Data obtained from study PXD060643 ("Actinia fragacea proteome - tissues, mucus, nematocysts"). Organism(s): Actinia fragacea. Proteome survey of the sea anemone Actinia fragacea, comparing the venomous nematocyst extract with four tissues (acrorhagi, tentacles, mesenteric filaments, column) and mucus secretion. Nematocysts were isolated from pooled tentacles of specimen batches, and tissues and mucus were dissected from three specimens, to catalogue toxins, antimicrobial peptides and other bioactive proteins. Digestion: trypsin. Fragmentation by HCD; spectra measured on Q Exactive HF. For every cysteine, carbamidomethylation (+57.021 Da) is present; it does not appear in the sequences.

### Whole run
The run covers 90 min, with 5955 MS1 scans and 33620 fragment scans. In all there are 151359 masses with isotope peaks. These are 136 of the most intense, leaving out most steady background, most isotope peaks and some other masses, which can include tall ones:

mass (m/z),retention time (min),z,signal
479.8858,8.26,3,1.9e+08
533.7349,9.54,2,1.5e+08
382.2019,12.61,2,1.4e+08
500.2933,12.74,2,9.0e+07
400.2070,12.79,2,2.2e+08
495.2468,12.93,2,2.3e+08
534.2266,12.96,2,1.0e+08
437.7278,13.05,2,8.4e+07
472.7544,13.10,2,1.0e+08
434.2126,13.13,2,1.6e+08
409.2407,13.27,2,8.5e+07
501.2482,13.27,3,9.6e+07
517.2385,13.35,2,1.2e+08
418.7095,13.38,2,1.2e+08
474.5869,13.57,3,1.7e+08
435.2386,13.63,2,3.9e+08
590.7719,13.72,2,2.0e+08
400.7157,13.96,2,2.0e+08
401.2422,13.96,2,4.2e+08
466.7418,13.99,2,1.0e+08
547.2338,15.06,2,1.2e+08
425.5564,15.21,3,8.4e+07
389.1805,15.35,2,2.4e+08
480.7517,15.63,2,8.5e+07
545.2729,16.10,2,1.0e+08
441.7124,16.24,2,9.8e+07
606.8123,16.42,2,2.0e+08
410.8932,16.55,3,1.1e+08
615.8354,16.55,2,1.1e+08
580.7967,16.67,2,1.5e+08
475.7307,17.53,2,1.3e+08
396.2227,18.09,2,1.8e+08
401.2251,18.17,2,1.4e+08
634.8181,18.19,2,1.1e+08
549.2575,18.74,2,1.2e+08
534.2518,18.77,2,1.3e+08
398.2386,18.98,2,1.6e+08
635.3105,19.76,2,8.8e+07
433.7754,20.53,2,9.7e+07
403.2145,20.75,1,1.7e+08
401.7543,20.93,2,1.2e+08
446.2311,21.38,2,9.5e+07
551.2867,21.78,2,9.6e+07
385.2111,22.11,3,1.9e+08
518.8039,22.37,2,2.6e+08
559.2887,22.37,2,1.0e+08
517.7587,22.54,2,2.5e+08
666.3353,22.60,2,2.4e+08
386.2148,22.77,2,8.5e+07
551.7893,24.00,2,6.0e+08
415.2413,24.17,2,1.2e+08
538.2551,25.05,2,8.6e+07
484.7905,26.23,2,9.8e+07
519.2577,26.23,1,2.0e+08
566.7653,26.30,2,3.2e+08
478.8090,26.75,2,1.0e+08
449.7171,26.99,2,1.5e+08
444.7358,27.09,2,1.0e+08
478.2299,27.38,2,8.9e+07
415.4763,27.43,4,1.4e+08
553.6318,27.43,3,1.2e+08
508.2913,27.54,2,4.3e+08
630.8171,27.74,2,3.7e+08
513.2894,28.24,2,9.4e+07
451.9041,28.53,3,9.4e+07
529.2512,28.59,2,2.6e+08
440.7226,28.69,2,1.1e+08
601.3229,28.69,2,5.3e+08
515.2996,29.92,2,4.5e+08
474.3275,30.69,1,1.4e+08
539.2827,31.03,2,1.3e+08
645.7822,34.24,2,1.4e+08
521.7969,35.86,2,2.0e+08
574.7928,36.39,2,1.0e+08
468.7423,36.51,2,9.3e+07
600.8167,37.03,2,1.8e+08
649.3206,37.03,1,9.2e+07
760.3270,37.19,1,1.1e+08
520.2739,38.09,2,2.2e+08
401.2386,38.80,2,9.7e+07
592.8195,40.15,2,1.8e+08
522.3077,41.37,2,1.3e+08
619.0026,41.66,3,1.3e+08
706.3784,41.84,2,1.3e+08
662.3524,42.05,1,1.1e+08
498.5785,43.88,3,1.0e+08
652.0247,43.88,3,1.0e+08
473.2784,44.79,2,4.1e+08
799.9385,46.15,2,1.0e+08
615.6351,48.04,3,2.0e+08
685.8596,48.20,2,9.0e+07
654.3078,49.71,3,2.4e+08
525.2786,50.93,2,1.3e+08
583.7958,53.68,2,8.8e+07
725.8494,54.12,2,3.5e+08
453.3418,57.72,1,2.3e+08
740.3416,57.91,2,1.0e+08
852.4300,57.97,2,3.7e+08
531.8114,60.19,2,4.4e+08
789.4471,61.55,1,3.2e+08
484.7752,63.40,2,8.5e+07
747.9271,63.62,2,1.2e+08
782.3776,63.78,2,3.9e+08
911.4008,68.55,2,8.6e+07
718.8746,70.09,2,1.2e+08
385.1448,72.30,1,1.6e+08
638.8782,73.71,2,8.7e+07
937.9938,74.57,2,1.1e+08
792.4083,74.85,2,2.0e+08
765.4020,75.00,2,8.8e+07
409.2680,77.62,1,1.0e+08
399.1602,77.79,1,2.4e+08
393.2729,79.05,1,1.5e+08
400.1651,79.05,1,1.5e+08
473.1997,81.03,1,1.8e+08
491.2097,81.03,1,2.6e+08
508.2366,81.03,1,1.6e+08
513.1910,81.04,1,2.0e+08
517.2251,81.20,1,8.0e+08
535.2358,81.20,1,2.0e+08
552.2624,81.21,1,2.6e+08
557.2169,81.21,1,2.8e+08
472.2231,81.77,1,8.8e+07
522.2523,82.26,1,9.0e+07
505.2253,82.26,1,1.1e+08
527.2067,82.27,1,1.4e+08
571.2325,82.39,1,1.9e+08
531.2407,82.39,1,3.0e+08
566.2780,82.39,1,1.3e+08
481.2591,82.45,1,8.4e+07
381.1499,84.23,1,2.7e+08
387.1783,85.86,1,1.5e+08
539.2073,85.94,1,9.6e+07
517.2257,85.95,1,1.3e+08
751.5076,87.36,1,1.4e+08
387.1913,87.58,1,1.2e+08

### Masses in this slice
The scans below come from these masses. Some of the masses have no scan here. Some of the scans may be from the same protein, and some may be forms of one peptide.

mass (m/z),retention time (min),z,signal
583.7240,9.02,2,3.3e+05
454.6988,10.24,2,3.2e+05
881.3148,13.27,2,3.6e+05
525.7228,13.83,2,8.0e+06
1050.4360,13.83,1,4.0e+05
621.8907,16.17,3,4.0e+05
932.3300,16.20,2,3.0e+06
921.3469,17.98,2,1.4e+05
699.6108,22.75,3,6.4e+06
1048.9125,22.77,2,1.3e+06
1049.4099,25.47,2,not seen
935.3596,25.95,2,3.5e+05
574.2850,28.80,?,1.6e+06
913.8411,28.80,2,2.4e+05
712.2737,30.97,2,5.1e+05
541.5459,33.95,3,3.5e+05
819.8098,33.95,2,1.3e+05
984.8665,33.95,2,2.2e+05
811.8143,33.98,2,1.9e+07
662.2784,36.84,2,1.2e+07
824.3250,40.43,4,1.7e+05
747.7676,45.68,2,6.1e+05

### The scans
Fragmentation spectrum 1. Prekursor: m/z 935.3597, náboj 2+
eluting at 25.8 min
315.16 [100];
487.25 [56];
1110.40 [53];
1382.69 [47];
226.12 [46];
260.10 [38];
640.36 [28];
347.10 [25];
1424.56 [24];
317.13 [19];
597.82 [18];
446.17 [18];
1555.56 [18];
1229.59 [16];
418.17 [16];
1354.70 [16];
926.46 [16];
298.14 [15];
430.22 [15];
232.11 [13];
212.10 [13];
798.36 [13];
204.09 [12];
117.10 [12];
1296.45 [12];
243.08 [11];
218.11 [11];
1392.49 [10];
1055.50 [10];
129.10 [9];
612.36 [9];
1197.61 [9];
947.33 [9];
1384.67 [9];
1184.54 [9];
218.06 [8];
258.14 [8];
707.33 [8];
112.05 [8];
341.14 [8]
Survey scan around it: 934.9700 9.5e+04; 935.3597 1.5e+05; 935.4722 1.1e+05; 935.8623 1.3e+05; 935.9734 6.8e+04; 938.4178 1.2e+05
Putative peptide: VCGEPDSDCKDEYPQA, good, 90%
Ions assigned:
315.16 [100] "y3";
487.25 [56] "unknown";
1110.40 [53] "unknown";
1382.69 [47] "unknown";
226.12 [46] "unknown";
260.10 [38] "b2";
640.36 [28] "unknown";
347.10 [25] "internal CGE";
1424.56 [24] "y12";
317.13 [19] "b3";
597.82 [18] "unknown";
446.17 [18] "b4";
1555.56 [18] "b13";
1229.59 [16] "unknown";
418.17 [16] "a4";
1354.70 [16] "unknown";
926.46 [16] "unknown";
298.14 [15] "y3-17";
430.22 [15] "unknown";
232.11 [13] "a2";
212.10 [13] "unknown";
798.36 [13] "unknown";
204.09 [12] "unknown";
117.10 [12] "unknown";
1296.45 [12] "unknown";
243.08 [11] "unknown";
218.11 [11] "y2";
1392.49 [10] "b12";
1055.50 [10] "unknown";
129.10 [9] "unknown";
612.36 [9] "unknown";
1197.61 [9] "unknown";
947.33 [9] "unknown";
1384.67 [9] "unknown";
1184.54 [9] "unknown";
218.06 [8] "unknown";
258.14 [8] "unknown";
707.33 [8] "unknown";
112.05 [8] "unknown";
341.14 [8] "unknown"

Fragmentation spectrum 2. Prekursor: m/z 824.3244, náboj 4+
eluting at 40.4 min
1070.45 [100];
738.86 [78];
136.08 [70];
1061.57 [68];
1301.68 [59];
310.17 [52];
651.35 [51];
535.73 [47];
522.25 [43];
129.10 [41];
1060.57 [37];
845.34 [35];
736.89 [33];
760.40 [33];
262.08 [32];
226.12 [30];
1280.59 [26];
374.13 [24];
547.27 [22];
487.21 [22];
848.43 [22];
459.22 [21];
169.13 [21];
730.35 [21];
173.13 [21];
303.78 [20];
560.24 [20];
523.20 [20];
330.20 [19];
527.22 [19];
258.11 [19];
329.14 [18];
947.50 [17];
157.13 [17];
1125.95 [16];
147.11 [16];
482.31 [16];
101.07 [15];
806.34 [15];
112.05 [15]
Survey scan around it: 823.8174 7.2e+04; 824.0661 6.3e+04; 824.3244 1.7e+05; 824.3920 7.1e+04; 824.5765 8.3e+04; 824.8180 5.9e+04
Putative peptide: TCNFCGGSTGGGGGN(+0.98)GDCKDVYPQYCPDYK at M+2, fair, 80%; TCNFCGGSTGGGGGNGDCKDVYPQYCPDYK at M+3, speculative, 10%
Ions assigned, taking the likeliest candidate:
1070.45 [100] "y8";
738.86 [78] "unknown";
136.08 [70] "immonium Y";
1061.57 [68] "unknown";
1301.68 [59] "unknown";
310.17 [52] "y2";
651.35 [51] "unknown";
535.73 [47] "y8^2";
522.25 [43] "y4";
129.10 [41] "y1-18";
1060.57 [37] "unknown";
845.34 [35] "y6";
736.89 [33] "unknown";
760.40 [33] "unknown";
262.08 [32] "b2";
226.12 [30] "unknown";
1280.59 [26] "unknown";
374.13 [24] "unknown";
547.27 [22] "unknown";
487.21 [22] "y7^2";
848.43 [22] "unknown";
459.22 [21] "unknown";
169.13 [21] "unknown";
730.35 [21] "unknown";
173.13 [21] "unknown";
303.78 [20] "unknown";
560.24 [20] "unknown";
523.20 [20] "b4";
330.20 [19] "unknown";
527.22 [19] "y8-17^2";
258.11 [19] "unknown";
329.14 [18] "unknown";
947.50 [17] "unknown";
157.13 [17] "unknown";
1125.95 [16] "y20^2";
147.11 [16] "y1";
482.31 [16] "unknown";
101.07 [15] "immonium Q";
806.34 [15] "unknown";
112.05 [15] "unknown"

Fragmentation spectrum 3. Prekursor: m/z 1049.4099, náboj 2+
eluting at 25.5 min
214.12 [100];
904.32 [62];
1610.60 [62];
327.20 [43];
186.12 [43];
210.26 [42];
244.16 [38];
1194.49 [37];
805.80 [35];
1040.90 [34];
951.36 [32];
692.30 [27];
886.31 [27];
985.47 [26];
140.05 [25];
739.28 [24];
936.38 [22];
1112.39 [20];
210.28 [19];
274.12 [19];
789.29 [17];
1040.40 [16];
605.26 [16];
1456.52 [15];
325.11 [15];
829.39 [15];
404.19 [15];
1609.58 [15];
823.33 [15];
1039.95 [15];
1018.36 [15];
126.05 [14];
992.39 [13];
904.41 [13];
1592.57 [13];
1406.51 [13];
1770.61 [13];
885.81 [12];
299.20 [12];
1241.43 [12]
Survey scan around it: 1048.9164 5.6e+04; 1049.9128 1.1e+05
Putative peptide: DRGECGNN(+0.98)NAWMSSNCPK, good, 90%
Ions assigned:
214.12 [100] "unknown";
904.32 [62] "b8";
1610.60 [62] "unknown";
327.20 [43] "unknown";
186.12 [43] "unknown";
210.26 [42] "unknown";
244.16 [38] "y2";
1194.49 [37] "y10";
805.80 [35] "unknown";
1040.90 [34] "parent-17^2";
951.36 [32] "unknown";
692.30 [27] "y6";
886.31 [27] "b8-18";
985.47 [26] "unknown";
140.05 [25] "unknown";
739.28 [24] "unknown";
936.38 [22] "unknown";
1112.39 [20] "unknown";
210.28 [19] "unknown";
274.12 [19] "unknown";
789.29 [17] "b7";
1040.40 [16] "parent-18^2";
605.26 [16] "y5";
1456.52 [15] "unknown";
325.11 [15] "unknown";
829.39 [15] "unknown";
404.19 [15] "y3";
1609.58 [15] "unknown";
823.33 [15] "y7";
1039.95 [15] "unknown";
1018.36 [15] "b9";
126.05 [14] "unknown";
992.39 [13] "y8-17";
904.41 [13] "unknown";
1592.57 [13] "unknown";
1406.51 [13] "b12";
1770.61 [13] "unknown";
885.81 [12] "unknown";
299.20 [12] "unknown";
1241.43 [12] "unknown"

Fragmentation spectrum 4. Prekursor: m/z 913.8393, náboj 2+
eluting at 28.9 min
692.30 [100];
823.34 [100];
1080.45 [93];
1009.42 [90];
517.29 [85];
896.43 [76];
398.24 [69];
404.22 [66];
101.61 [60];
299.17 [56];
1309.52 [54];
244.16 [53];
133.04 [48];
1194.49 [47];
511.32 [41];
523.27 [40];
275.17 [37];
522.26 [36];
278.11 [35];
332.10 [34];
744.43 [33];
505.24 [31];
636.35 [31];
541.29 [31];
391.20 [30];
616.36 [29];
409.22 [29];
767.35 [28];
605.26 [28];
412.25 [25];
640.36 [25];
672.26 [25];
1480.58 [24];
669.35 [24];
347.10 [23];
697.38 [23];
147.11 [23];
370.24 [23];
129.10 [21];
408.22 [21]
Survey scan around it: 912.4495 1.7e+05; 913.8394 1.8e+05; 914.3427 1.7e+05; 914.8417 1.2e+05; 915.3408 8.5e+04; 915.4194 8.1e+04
Compared with scan 3, this peptide measures about 271.14 Da lighter. The peaks in common include scan 3's y2, y5, y6, y7 and y10.
Putative peptide: GECGNN(+0.98)NAWMSSNCPK, fair, 80%
Ions assigned:
692.30 [100] "y6";
823.34 [100] "y7";
1080.45 [93] "y9";
1009.42 [90] "y8";
517.29 [85] "unknown";
896.43 [76] "unknown";
398.24 [69] "unknown";
404.22 [66] "unknown";
101.61 [60] "unknown";
299.17 [56] "unknown";
1309.52 [54] "y11";
244.16 [53] "y2";
133.04 [48] "immonium C(cam)";
1194.49 [47] "y10";
511.32 [41] "unknown";
523.27 [40] "unknown";
275.17 [37] "unknown";
522.26 [36] "unknown";
278.11 [35] "unknown";
332.10 [34] "internal CGN";
744.43 [33] "unknown";
505.24 [31] "unknown";
636.35 [31] "unknown";
541.29 [31] "unknown";
391.20 [30] "unknown";
616.36 [29] "unknown";
409.22 [29] "unknown";
767.35 [28] "unknown";
605.26 [28] "y5";
412.25 [25] "unknown";
640.36 [25] "unknown";
672.26 [25] "unknown";
1480.58 [24] "y13";
669.35 [24] "unknown";
347.10 [23] "b3";
697.38 [23] "unknown";
147.11 [23] "y1";
370.24 [23] "unknown";
129.10 [21] "y1-18";
408.22 [21] "unknown"

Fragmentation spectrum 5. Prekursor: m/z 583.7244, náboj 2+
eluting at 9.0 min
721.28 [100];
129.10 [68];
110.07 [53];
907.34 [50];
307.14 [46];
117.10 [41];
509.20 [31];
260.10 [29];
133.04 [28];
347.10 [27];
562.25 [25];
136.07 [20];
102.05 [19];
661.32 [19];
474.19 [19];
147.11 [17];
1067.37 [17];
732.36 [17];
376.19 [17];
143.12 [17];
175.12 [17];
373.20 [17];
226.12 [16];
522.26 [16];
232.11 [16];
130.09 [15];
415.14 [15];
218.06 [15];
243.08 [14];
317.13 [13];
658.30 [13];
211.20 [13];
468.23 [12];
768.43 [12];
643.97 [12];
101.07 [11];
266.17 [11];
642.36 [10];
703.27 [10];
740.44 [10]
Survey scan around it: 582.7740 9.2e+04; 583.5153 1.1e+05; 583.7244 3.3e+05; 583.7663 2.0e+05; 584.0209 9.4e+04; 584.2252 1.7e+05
Against scan 1, this peptide measures about 703.27 Da lighter. Shared peaks include scan 1's b2 and b3. Moved by the same mass: that scan's y12 to 721.28 (y6 here).
Putative peptide: VCGEPDSDCK, firm, 99%
Ions assigned:
721.28 [100] "y6";
129.10 [68] "y1-18";
110.07 [53] "unknown";
907.34 [50] "y8";
307.14 [46] "y2";
117.10 [41] "unknown";
509.20 [31] "y4";
260.10 [29] "b2";
133.04 [28] "immonium C(cam)";
347.10 [27] "internal CGE";
562.25 [25] "unknown";
136.07 [20] "unknown";
102.05 [19] "immonium E";
661.32 [19] "unknown";
474.19 [19] "unknown";
147.11 [17] "y1";
1067.37 [17] "y9";
732.36 [17] "unknown";
376.19 [17] "unknown";
143.12 [17] "unknown";
175.12 [17] "unknown";
373.20 [17] "unknown";
226.12 [16] "unknown";
522.26 [16] "unknown";
232.11 [16] "a2";
130.09 [15] "y1-17";
415.14 [15] "internal PDSD";
218.06 [15] "unknown";
243.08 [14] "unknown";
317.13 [13] "b3";
658.30 [13] "unknown";
211.20 [13] "unknown";
468.23 [12] "unknown";
768.43 [12] "unknown";
643.97 [12] "unknown";
101.07 [11] "unknown";
266.17 [11] "unknown";
642.36 [10] "unknown";
703.27 [10] "y6-18";
740.44 [10] "unknown"

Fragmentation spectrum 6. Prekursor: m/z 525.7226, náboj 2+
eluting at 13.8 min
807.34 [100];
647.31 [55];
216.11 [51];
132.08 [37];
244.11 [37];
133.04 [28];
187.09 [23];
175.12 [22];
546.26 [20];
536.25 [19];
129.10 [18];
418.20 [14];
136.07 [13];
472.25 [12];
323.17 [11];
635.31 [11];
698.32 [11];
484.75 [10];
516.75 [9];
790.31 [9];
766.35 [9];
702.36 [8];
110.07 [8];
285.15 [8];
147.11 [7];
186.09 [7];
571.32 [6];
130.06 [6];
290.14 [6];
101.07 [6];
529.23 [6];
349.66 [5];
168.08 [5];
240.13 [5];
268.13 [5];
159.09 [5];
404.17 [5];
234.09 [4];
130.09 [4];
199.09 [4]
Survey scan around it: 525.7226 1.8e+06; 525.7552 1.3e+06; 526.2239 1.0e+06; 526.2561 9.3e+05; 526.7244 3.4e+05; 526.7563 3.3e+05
Putative peptide: GWCTQQDR, firm, 99%
Ions assigned:
807.34 [100] "y6";
647.31 [55] "y5";
216.11 [51] "a2";
132.08 [37] "unknown";
244.11 [37] "b2";
133.04 [28] "immonium C(cam)";
187.09 [23] "unknown";
175.12 [22] "y1";
546.26 [20] "y4";
536.25 [19] "unknown";
129.10 [18] "unknown";
418.20 [14] "y3";
136.07 [13] "unknown";
472.25 [12] "unknown";
323.17 [11] "unknown";
635.31 [11] "unknown";
698.32 [11] "unknown";
484.75 [10] "unknown";
516.75 [9] "unknown";
790.31 [9] "y6-17";
766.35 [9] "unknown";
702.36 [8] "unknown";
110.07 [8] "unknown";
285.15 [8] "unknown";
147.11 [7] "unknown";
186.09 [7] "unknown";
571.32 [6] "unknown";
130.06 [6] "unknown";
290.14 [6] "y2";
101.07 [6] "immonium Q";
529.23 [6] "y4-17";
349.66 [5] "unknown";
168.08 [5] "unknown";
240.13 [5] "unknown";
268.13 [5] "unknown";
159.09 [5] "immonium W";
404.17 [5] "y6^2";
234.09 [4] "unknown";
130.09 [4] "unknown";
199.09 [4] "unknown"

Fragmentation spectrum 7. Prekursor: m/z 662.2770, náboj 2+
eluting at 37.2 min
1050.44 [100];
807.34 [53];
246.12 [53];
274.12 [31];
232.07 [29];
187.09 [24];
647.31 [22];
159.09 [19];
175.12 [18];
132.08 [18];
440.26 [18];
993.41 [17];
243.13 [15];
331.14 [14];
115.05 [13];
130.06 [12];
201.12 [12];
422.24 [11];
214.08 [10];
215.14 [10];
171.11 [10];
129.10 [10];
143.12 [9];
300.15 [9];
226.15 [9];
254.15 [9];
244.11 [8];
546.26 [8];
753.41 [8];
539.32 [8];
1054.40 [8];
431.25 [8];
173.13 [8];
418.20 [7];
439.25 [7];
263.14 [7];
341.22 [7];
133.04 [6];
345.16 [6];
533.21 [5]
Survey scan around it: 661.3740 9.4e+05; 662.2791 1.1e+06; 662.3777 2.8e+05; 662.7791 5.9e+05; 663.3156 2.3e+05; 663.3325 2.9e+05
Against scan 6, the neutral mass is about 273.11 Da heavier. Recurring here: scan 6's y1, y3, y4, y5 and y6.
Putative peptide: SWGWCTQQDR, firm, 99%
Ions assigned:
1050.44 [100] "y8";
807.34 [53] "y6";
246.12 [53] "a2";
274.12 [31] "b2";
232.07 [29] "unknown";
187.09 [24] "unknown";
647.31 [22] "y5";
159.09 [19] "immonium W";
175.12 [18] "y1";
132.08 [18] "unknown";
440.26 [18] "unknown";
993.41 [17] "y7";
243.13 [15] "unknown";
331.14 [14] "b3";
115.05 [13] "unknown";
130.06 [12] "unknown";
201.12 [12] "unknown";
422.24 [11] "unknown";
214.08 [10] "unknown";
215.14 [10] "unknown";
171.11 [10] "unknown";
129.10 [10] "unknown";
143.12 [9] "unknown";
300.15 [9] "unknown";
226.15 [9] "unknown";
254.15 [9] "unknown";
244.11 [8] "internal WG";
546.26 [8] "y4";
753.41 [8] "unknown";
539.32 [8] "unknown";
1054.40 [8] "unknown";
431.25 [8] "unknown";
173.13 [8] "unknown";
418.20 [7] "y3";
439.25 [7] "unknown";
263.14 [7] "unknown";
341.22 [7] "unknown";
133.04 [6] "immonium C(cam)";
345.16 [6] "unknown";
533.21 [5] "unknown"

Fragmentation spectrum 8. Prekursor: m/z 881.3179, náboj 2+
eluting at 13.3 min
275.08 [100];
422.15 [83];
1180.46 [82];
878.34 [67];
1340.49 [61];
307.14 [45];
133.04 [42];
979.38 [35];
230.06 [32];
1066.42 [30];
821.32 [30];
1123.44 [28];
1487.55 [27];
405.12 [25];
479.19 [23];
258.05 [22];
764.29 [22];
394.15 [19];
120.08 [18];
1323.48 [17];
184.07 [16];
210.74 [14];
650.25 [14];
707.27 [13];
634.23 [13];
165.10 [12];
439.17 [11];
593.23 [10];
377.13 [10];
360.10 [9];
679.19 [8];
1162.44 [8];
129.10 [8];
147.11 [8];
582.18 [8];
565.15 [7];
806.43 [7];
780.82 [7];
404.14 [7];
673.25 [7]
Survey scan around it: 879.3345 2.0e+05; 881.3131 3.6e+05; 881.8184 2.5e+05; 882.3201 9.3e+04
Putative peptide: CNFCGGSTGGGGGNGDCK, firm, 99%
Ions assigned:
275.08 [100] "b2";
422.15 [83] "b3";
1180.46 [82] "y14";
878.34 [67] "y10";
1340.49 [61] "unknown";
307.14 [45] "y2";
133.04 [42] "a1";
979.38 [35] "y11";
230.06 [32] "unknown";
1066.42 [30] "y12";
821.32 [30] "y9";
1123.44 [28] "y13";
1487.55 [27] "y16";
405.12 [25] "b3-17";
479.19 [23] "y4";
258.05 [22] "b2-17";
764.29 [22] "y8";
394.15 [19] "a3";
120.08 [18] "immonium F";
1323.48 [17] "unknown";
184.07 [16] "unknown";
210.74 [14] "unknown";
650.25 [14] "y6";
707.27 [13] "y7";
634.23 [13] "unknown";
165.10 [12] "unknown";
439.17 [11] "unknown";
593.23 [10] "y5";
377.13 [10] "unknown";
360.10 [9] "unknown";
679.19 [8] "b6-17";
1162.44 [8] "y14-18";
129.10 [8] "y1-18";
147.11 [8] "y1";
582.18 [8] "b4";
565.15 [7] "b4-17";
806.43 [7] "unknown";
780.82 [7] "unknown";
404.14 [7] "b3-18";
673.25 [7] "unknown"

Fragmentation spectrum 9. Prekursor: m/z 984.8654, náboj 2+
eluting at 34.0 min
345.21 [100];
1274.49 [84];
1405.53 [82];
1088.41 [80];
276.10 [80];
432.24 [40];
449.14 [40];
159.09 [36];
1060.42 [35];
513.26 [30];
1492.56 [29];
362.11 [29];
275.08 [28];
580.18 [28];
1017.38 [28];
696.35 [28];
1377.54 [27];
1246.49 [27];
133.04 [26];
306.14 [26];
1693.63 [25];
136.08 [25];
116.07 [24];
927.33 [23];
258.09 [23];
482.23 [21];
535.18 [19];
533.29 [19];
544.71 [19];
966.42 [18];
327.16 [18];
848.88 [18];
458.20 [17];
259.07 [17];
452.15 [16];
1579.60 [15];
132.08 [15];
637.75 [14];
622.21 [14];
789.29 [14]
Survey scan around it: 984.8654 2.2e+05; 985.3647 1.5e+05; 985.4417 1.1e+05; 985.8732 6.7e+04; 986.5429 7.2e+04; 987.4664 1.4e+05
Putative peptide: DRGECGNNNAWMSSNCP, firm, 99%
Ions assigned:
345.21 [100] "unknown";
1274.49 [84] "b11";
1405.53 [82] "b12";
1088.41 [80] "b10";
276.10 [80] "y2";
432.24 [40] "unknown";
449.14 [40] "internal SSNC";
159.09 [36] "immonium W";
1060.42 [35] "a10";
513.26 [30] "unknown";
1492.56 [29] "b13";
362.11 [29] "internal SNC";
275.08 [28] "internal NC";
580.18 [28] "unknown";
1017.38 [28] "b9";
696.35 [28] "unknown";
1377.54 [27] "a12";
1246.49 [27] "a11";
133.04 [26] "immonium C(cam)";
306.14 [26] "unknown";
1693.63 [25] "b15";
136.08 [25] "unknown";
116.07 [24] "y1";
927.33 [23] "b16^2";
258.09 [23] "y2-18";
482.23 [21] "unknown";
535.18 [19] "unknown";
533.29 [19] "unknown";
544.71 [19] "b10^2";
966.42 [18] "unknown";
327.16 [18] "unknown";
848.88 [18] "unknown";
458.20 [17] "b4";
259.07 [17] "unknown";
452.15 [16] "unknown";
1579.60 [15] "b14";
132.08 [15] "unknown";
637.75 [14] "b11^2";
622.21 [14] "unknown";
789.29 [14] "b7"

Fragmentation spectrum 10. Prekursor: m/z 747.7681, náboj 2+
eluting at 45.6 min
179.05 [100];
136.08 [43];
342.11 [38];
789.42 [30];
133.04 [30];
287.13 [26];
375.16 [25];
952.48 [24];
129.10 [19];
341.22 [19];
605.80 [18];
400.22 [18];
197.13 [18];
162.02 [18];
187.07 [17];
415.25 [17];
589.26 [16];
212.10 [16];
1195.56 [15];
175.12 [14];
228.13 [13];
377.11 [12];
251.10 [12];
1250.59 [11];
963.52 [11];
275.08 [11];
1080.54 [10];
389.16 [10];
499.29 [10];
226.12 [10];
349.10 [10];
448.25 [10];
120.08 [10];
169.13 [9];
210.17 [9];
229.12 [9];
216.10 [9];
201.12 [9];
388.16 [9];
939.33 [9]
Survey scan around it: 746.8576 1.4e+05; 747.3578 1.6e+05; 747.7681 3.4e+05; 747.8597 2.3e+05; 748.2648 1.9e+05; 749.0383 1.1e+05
Putative peptide: GMCTDPNYVDYC, fair, 80%
Ions assigned:
179.05 [100] "y1";
136.08 [43] "immonium Y";
342.11 [38] "y2";
789.42 [30] "unknown";
133.04 [30] "immonium C(cam)";
287.13 [26] "unknown";
375.16 [25] "internal PNY";
952.48 [24] "unknown";
129.10 [19] "unknown";
341.22 [19] "unknown";
605.80 [18] "unknown";
400.22 [18] "unknown";
197.13 [18] "unknown";
162.02 [18] "unknown";
187.07 [17] "unknown";
415.25 [17] "unknown";
589.26 [16] "internal PNYVD";
212.10 [16] "unknown";
1195.56 [15] "unknown";
175.12 [14] "unknown";
228.13 [13] "unknown";
377.11 [12] "internal CTD";
251.10 [12] "unknown";
1250.59 [11] "unknown";
963.52 [11] "unknown";
275.08 [11] "unknown";
1080.54 [10] "unknown";
389.16 [10] "unknown";
499.29 [10] "unknown";
226.12 [10] "unknown";
349.10 [10] "b3";
448.25 [10] "unknown";
120.08 [10] "unknown";
169.13 [9] "unknown";
210.17 [9] "unknown";
229.12 [9] "unknown";
216.10 [9] "unknown";
201.12 [9] "unknown";
388.16 [9] "unknown";
939.33 [9] "b8"

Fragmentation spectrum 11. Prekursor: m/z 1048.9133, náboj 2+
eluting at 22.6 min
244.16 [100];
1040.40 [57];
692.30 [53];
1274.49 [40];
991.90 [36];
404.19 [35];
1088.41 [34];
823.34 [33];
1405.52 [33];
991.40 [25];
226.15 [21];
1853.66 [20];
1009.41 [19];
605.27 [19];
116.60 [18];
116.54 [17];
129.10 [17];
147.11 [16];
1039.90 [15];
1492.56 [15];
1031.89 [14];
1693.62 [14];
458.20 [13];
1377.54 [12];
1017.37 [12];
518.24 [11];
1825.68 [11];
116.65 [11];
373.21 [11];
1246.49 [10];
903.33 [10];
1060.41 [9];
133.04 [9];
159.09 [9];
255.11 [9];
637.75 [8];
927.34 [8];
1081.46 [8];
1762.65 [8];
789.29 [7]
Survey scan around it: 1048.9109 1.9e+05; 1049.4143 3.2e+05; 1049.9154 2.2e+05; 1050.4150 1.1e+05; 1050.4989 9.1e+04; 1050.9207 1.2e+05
Relative to scan 3, the neutral mass is about 0.99 Da lighter. The peaks in common include that scan's b7, y2, y3, y5, y6 and y7. Shifted by that mass: scan 3's b8 to 903.33, b9 to 1017.37, b12 to 1405.52.
Putative peptide: DRGECGNNNAWMSSNCPK, firm, 99%
Ions assigned:
244.16 [100] "y2";
1040.40 [57] "parent-17^2";
692.30 [53] "y6";
1274.49 [40] "b11";
991.90 [36] "y17^2 isotope";
404.19 [35] "y3";
1088.41 [34] "b10";
823.34 [33] "y7";
1405.52 [33] "b12";
991.40 [25] "y17^2";
226.15 [21] "y2-18";
1853.66 [20] "b16";
1009.41 [19] "y8";
605.27 [19] "y5";
116.60 [18] "unknown";
116.54 [17] "unknown";
129.10 [17] "y1-18";
147.11 [16] "y1";
1039.90 [15] "parent-18^2";
1492.56 [15] "b13";
1031.89 [14] "unknown";
1693.62 [14] "b15";
458.20 [13] "b4";
1377.54 [12] "a12";
1017.37 [12] "b9";
518.24 [11] "y4";
1825.68 [11] "a16";
116.65 [11] "unknown";
373.21 [11] "unknown";
1246.49 [10] "a11";
903.33 [10] "b8";
1060.41 [9] "a10";
133.04 [9] "immonium C(cam)";
159.09 [9] "immonium W";
255.11 [9] "b2-17";
637.75 [8] "b11^2";
927.34 [8] "b16^2";
1081.46 [8] "unknown";
1762.65 [8] "unknown";
789.29 [7] "b7"

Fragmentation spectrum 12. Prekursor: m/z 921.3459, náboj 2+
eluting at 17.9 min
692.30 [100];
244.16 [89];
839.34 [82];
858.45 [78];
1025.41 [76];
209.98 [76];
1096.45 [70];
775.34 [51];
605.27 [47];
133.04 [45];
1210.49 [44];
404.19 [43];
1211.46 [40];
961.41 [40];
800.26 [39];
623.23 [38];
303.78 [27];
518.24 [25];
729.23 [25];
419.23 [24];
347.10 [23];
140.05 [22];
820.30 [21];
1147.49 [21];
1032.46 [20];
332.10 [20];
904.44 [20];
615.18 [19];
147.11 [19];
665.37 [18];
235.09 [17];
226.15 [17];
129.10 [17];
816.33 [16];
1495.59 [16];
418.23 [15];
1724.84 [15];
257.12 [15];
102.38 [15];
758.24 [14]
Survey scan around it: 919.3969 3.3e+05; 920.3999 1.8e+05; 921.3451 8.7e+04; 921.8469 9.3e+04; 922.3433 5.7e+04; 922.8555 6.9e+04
Against scan 11, this peptide measures about 255.13 Da lighter. The peaks in common include scan 11's y1, y2, y3, y4, y5 and y6.
Putative peptide: GECGNNNAWM(+15.99)SSNCPK, good, 90%
Ions assigned:
692.30 [100] "y6";
244.16 [89] "y2";
839.34 [82] "y7";
858.45 [78] "unknown";
1025.41 [76] "y8";
209.98 [76] "unknown";
1096.45 [70] "y9";
775.34 [51] "y7-64";
605.27 [47] "y5";
133.04 [45] "immonium C(cam)";
1210.49 [44] "y10";
404.19 [43] "y3";
1211.46 [40] "unknown";
961.41 [40] "y8-64";
800.26 [39] "b8-17";
623.23 [38] "unknown";
303.78 [27] "unknown";
518.24 [25] "y4";
729.23 [25] "unknown";
419.23 [24] "unknown";
347.10 [23] "b3";
140.05 [22] "unknown";
820.30 [21] "unknown";
1147.49 [21] "unknown";
1032.46 [20] "y9-64";
332.10 [20] "internal CGN";
904.44 [20] "unknown";
615.18 [19] "b6-17";
147.11 [19] "y1";
665.37 [18] "unknown";
235.09 [17] "unknown";
226.15 [17] "y2-18";
129.10 [17] "y1-18";
816.33 [16] "unknown";
1495.59 [16] "y13";
418.23 [15] "unknown";
1724.84 [15] "unknown";
257.12 [15] "unknown";
102.38 [15] "unknown";
758.24 [14] "unknown"

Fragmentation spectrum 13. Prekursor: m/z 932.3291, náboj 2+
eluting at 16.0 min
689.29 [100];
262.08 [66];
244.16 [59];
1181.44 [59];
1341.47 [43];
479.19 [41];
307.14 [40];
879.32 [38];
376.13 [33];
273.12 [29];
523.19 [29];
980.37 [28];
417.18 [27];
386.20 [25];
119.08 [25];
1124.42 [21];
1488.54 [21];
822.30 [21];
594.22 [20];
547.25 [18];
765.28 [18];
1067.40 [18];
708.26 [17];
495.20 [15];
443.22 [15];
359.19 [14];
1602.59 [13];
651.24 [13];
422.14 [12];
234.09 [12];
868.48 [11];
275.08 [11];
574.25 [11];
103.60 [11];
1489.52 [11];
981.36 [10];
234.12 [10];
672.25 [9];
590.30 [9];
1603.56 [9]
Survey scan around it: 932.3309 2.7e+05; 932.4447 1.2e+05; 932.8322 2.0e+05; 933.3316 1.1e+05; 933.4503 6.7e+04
Compared with scan 8, the neutral mass is about 102.02 Da heavier. The peaks in common include that scan's y2 and y4. Moved by the same mass: scan 8's y10 to 980.37 (y11 here).
Putative peptide: TCNFCGGSTGGGGGN(+0.98)GDCK, good, 90%
Ions assigned:
689.29 [100] "unknown";
262.08 [66] "b2";
244.16 [59] "unknown";
1181.44 [59] "y14";
1341.47 [43] "y15";
479.19 [41] "y4";
307.14 [40] "y2";
879.32 [38] "y10";
376.13 [33] "b3";
273.12 [29] "internal TGGG";
523.19 [29] "b4";
980.37 [28] "y11";
417.18 [27] "unknown";
386.20 [25] "unknown";
119.08 [25] "unknown";
1124.42 [21] "y13";
1488.54 [21] "y16";
822.30 [21] "y9";
594.22 [20] "y5";
547.25 [18] "unknown";
765.28 [18] "y8";
1067.40 [18] "y12";
708.26 [17] "y7";
495.20 [15] "a4";
443.22 [15] "unknown";
359.19 [14] "unknown";
1602.59 [13] "y17";
651.24 [13] "y6";
422.14 [12] "unknown";
234.09 [12] "a2";
868.48 [11] "unknown";
275.08 [11] "internal CN";
574.25 [11] "unknown";
103.60 [11] "unknown";
1489.52 [11] "unknown";
981.36 [10] "unknown";
234.12 [10] "unknown";
672.25 [9] "unknown";
590.30 [9] "unknown";
1603.56 [9] "unknown"

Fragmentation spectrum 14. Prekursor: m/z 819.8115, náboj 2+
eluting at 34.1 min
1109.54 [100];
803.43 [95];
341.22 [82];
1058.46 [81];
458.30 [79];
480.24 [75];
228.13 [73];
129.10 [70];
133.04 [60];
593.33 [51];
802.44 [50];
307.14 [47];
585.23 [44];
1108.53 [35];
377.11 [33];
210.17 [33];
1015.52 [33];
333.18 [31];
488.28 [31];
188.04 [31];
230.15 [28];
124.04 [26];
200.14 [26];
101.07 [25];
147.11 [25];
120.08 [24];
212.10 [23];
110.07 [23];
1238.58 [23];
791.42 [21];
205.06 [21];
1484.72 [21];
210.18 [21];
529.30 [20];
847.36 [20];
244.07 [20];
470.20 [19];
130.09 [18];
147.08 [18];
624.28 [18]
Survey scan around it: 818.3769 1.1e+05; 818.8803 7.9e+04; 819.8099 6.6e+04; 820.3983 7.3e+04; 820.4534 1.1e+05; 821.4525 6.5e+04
Putative peptide: GM(+15.99)CTDPNYVDYCK, firm, 99%
Ions assigned:
1109.54 [100] "unknown";
803.43 [95] "unknown";
341.22 [82] "unknown";
1058.46 [81] "y8";
458.30 [79] "unknown";
480.24 [75] "unknown";
228.13 [73] "unknown";
129.10 [70] "y1-18";
133.04 [60] "immonium C(cam)";
593.33 [51] "unknown";
802.44 [50] "unknown";
307.14 [47] "y2";
585.23 [44] "y4";
1108.53 [35] "unknown";
377.11 [33] "unknown";
210.17 [33] "unknown";
1015.52 [33] "unknown";
333.18 [31] "unknown";
488.28 [31] "unknown";
188.04 [31] "unknown";
230.15 [28] "unknown";
124.04 [26] "unknown";
200.14 [26] "unknown";
101.07 [25] "unknown";
147.11 [25] "y1";
120.08 [24] "unknown";
212.10 [23] "unknown";
110.07 [23] "unknown";
1238.58 [23] "unknown";
791.42 [21] "unknown";
205.06 [21] "b2";
1484.72 [21] "unknown";
210.18 [21] "unknown";
529.30 [20] "unknown";
847.36 [20] "y6";
244.07 [20] "unknown";
470.20 [19] "y3";
130.09 [18] "y1-17";
147.08 [18] "unknown";
624.28 [18] "unknown"

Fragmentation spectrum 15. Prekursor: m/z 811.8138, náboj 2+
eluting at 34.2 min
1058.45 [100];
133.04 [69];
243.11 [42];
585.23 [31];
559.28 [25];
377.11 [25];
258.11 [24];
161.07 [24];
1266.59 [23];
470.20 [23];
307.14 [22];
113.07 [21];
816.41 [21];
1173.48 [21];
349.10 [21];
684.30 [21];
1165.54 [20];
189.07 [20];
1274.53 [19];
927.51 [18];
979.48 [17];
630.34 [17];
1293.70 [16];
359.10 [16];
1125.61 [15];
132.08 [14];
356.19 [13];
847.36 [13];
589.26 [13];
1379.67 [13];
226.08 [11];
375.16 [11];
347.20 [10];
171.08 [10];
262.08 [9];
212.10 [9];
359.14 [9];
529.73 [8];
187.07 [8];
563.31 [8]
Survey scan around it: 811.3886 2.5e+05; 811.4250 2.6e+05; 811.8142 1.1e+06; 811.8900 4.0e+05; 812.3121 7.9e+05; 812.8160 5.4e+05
Against scan 14, this peptide measures about 16.00 Da lighter. The peaks in common include scan 14's y2, y3, y4, y6 and y8. Moved by the same mass: scan 14's b2 to 189.07.
Putative peptide: GMCTDPNYVDYCK, firm, 99%
Ions assigned:
1058.45 [100] "y8";
133.04 [69] "immonium C(cam)";
243.11 [42] "unknown";
585.23 [31] "y4";
559.28 [25] "unknown";
377.11 [25] "internal CTD";
258.11 [24] "unknown";
161.07 [24] "a2";
1266.59 [23] "unknown";
470.20 [23] "y3";
307.14 [22] "y2";
113.07 [21] "unknown";
816.41 [21] "unknown";
1173.48 [21] "y9";
349.10 [21] "b3";
684.30 [21] "y5";
1165.54 [20] "unknown";
189.07 [20] "b2";
1274.53 [19] "y10";
927.51 [18] "unknown";
979.48 [17] "unknown";
630.34 [17] "unknown";
1293.70 [16] "unknown";
359.10 [16] "internal CTD-18";
1125.61 [15] "unknown";
132.08 [14] "unknown";
356.19 [13] "unknown";
847.36 [13] "y6";
589.26 [13] "internal PNYVD";
1379.67 [13] "unknown";
226.08 [11] "unknown";
375.16 [11] "internal PNY";
347.20 [10] "unknown";
171.08 [10] "unknown";
262.08 [9] "unknown";
212.10 [9] "unknown";
359.14 [9] "unknown";
529.73 [8] "y8^2";
187.07 [8] "unknown";
563.31 [8] "unknown"

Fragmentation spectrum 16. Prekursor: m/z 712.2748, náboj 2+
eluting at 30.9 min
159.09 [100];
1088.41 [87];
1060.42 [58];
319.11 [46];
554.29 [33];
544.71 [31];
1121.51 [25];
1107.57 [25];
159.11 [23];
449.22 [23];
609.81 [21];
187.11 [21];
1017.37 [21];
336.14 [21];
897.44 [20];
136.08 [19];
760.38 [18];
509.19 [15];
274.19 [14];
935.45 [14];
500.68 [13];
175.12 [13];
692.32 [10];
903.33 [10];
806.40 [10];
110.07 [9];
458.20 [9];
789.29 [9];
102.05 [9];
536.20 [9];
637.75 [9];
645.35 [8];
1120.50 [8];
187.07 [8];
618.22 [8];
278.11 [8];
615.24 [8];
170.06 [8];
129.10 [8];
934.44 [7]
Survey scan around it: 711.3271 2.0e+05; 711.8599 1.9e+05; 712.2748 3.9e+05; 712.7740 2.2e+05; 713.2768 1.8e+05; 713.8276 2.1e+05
Against scan 9, this peptide measures about 545.18 Da lighter. Shared peaks include scan 9's b4, b7, b9, b10, b10^2 and b11^2.
Putative peptide: DRGECGNNNAWM, firm, 99%
Ions assigned:
159.09 [100] "immonium W";
1088.41 [87] "b10";
1060.42 [58] "a10";
319.11 [46] "unknown";
554.29 [33] "unknown";
544.71 [31] "b10^2";
1121.51 [25] "unknown";
1107.57 [25] "unknown";
159.11 [23] "unknown";
449.22 [23] "unknown";
609.81 [21] "unknown";
187.11 [21] "unknown";
1017.37 [21] "b9";
336.14 [21] "y2";
897.44 [20] "unknown";
136.08 [19] "unknown";
760.38 [18] "unknown";
509.19 [15] "b9^2";
274.19 [14] "unknown";
935.45 [14] "unknown";
500.68 [13] "b9-17^2";
175.12 [13] "unknown";
692.32 [10] "unknown";
903.33 [10] "b8";
806.40 [10] "unknown";
110.07 [9] "unknown";
458.20 [9] "b4";
789.29 [9] "b7";
102.05 [9] "immonium E";
536.20 [9] "b10-17^2";
637.75 [9] "b11^2";
645.35 [8] "unknown";
1120.50 [8] "unknown";
187.07 [8] "internal GE";
618.22 [8] "b5";
278.11 [8] "unknown";
615.24 [8] "unknown";
170.06 [8] "unknown";
129.10 [8] "unknown";
934.44 [7] "unknown"

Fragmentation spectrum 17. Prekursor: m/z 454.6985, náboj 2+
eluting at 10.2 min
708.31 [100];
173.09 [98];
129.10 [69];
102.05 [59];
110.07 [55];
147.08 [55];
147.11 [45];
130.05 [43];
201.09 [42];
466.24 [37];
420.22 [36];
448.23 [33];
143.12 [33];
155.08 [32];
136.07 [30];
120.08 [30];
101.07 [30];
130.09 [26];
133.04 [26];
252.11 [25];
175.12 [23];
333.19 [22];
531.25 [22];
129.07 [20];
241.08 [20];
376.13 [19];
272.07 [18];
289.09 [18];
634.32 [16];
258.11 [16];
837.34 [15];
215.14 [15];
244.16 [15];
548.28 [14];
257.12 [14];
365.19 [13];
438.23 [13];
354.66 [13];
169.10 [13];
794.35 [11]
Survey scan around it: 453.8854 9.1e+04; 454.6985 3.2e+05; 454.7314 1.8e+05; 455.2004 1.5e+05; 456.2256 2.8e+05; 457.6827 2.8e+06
Putative peptide: AECQSWK, firm, 99%
Ions assigned:
708.31 [100] "y5";
173.09 [98] "a2";
129.10 [69] "y1-18";
102.05 [59] "immonium E";
110.07 [55] "unknown";
147.08 [55] "unknown";
147.11 [45] "y1";
130.05 [43] "unknown";
201.09 [42] "b2";
466.24 [37] "unknown";
420.22 [36] "y3";
448.23 [33] "unknown";
143.12 [33] "unknown";
155.08 [32] "unknown";
136.07 [30] "unknown";
120.08 [30] "unknown";
101.07 [30] "immonium Q";
130.09 [26] "y1-17";
133.04 [26] "immonium C(cam)";
252.11 [25] "unknown";
175.12 [23] "unknown";
333.19 [22] "y2";
531.25 [22] "y4-17";
129.07 [20] "unknown";
241.08 [20] "unknown";
376.13 [19] "internal CQS";
272.07 [18] "unknown";
289.09 [18] "unknown";
634.32 [16] "unknown";
258.11 [16] "unknown";
837.34 [15] "y6";
215.14 [15] "unknown";
244.16 [15] "unknown";
548.28 [14] "y4";
257.12 [14] "unknown";
365.19 [13] "unknown";
438.23 [13] "unknown";
354.66 [13] "y5^2";
169.10 [13] "unknown";
794.35 [11] "unknown"

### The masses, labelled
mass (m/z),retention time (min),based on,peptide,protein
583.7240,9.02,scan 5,VCGEPDSDCK,Metalloendopeptidase (A0A6P8HBG8)
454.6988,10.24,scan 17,AECQSWK,Metalloendopeptidase (A0A6P8HBG8)
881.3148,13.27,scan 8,CNFCGGSTGGGGGNGDCK,Metalloendopeptidase (A0A6P8HBG8)
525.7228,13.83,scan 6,GWCTQQDR,Metalloendopeptidase (A0A6P8HBG8)
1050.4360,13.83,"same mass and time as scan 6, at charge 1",GWCTQQDR,Metalloendopeptidase (A0A6P8HBG8)
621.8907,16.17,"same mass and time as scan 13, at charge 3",TCNFCGGSTGGGGGN(+0.98)GDCK,Metalloendopeptidase (A0A6P8HBG8)
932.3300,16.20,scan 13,TCNFCGGSTGGGGGN(+0.98)GDCK,Metalloendopeptidase (A0A6P8HBG8)
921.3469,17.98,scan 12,GECGNNNAWM(+15.99)SSNCPK,Metalloendopeptidase (A0A6P8HBG8)
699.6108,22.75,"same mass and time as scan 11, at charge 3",DRGECGNNNAWMSSNCPK,Metalloendopeptidase (A0A6P8HBG8)
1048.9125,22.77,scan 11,DRGECGNNNAWMSSNCPK,Metalloendopeptidase (A0A6P8HBG8)
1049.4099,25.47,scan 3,DRGECGNN(+0.98)NAWMSSNCPK,Metalloendopeptidase (A0A6P8HBG8)
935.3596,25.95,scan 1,VCGEPDSDCKDEYPQA,Metalloendopeptidase (A0A6P8HBG8)
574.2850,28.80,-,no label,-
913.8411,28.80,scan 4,GECGNN(+0.98)NAWMSSNCPK (uncertain),"Metalloendopeptidase (A0A6P8HBG8), if the peptide is right"
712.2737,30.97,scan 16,DRGECGNNNAWM,Metalloendopeptidase (A0A6P8HBG8)
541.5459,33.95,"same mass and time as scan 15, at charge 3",GMCTDPNYVDYCK,Metalloendopeptidase (A0A6P8HBG8)
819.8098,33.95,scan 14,GM(+15.99)CTDPNYVDYCK,Metalloendopeptidase (A0A6P8HBG8)
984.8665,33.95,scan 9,DRGECGNNNAWMSSNCP,Metalloendopeptidase (A0A6P8HBG8)
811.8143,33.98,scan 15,GMCTDPNYVDYCK,Metalloendopeptidase (A0A6P8HBG8)
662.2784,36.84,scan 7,SWGWCTQQDR,Metalloendopeptidase (A0A6P8HBG8)
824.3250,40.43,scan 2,TCNFCGGSTGGGGGN(+0.98)GDCKDVYPQYCPDYK at M+2 (uncertain),Metalloendopeptidase (A0A6P8HBG8)
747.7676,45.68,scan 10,GMCTDPNYVDYC (uncertain),"Metalloendopeptidase (A0A6P8HBG8), if the peptide is right"

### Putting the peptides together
- Scans 1, 2, 3, 5, 6, 7, 8, 9, 11, 12, 13, 14, 15, 16 and 17: 13 peptides of Metalloendopeptidase (LOC116290089, A0A6P8HBG8, Actinia tenebrosa). These scans cover residues 315-339, 343-358, 528-537, 548-577 and 580-592 of its 602 residues. Scans 4 and 10 may belong here too.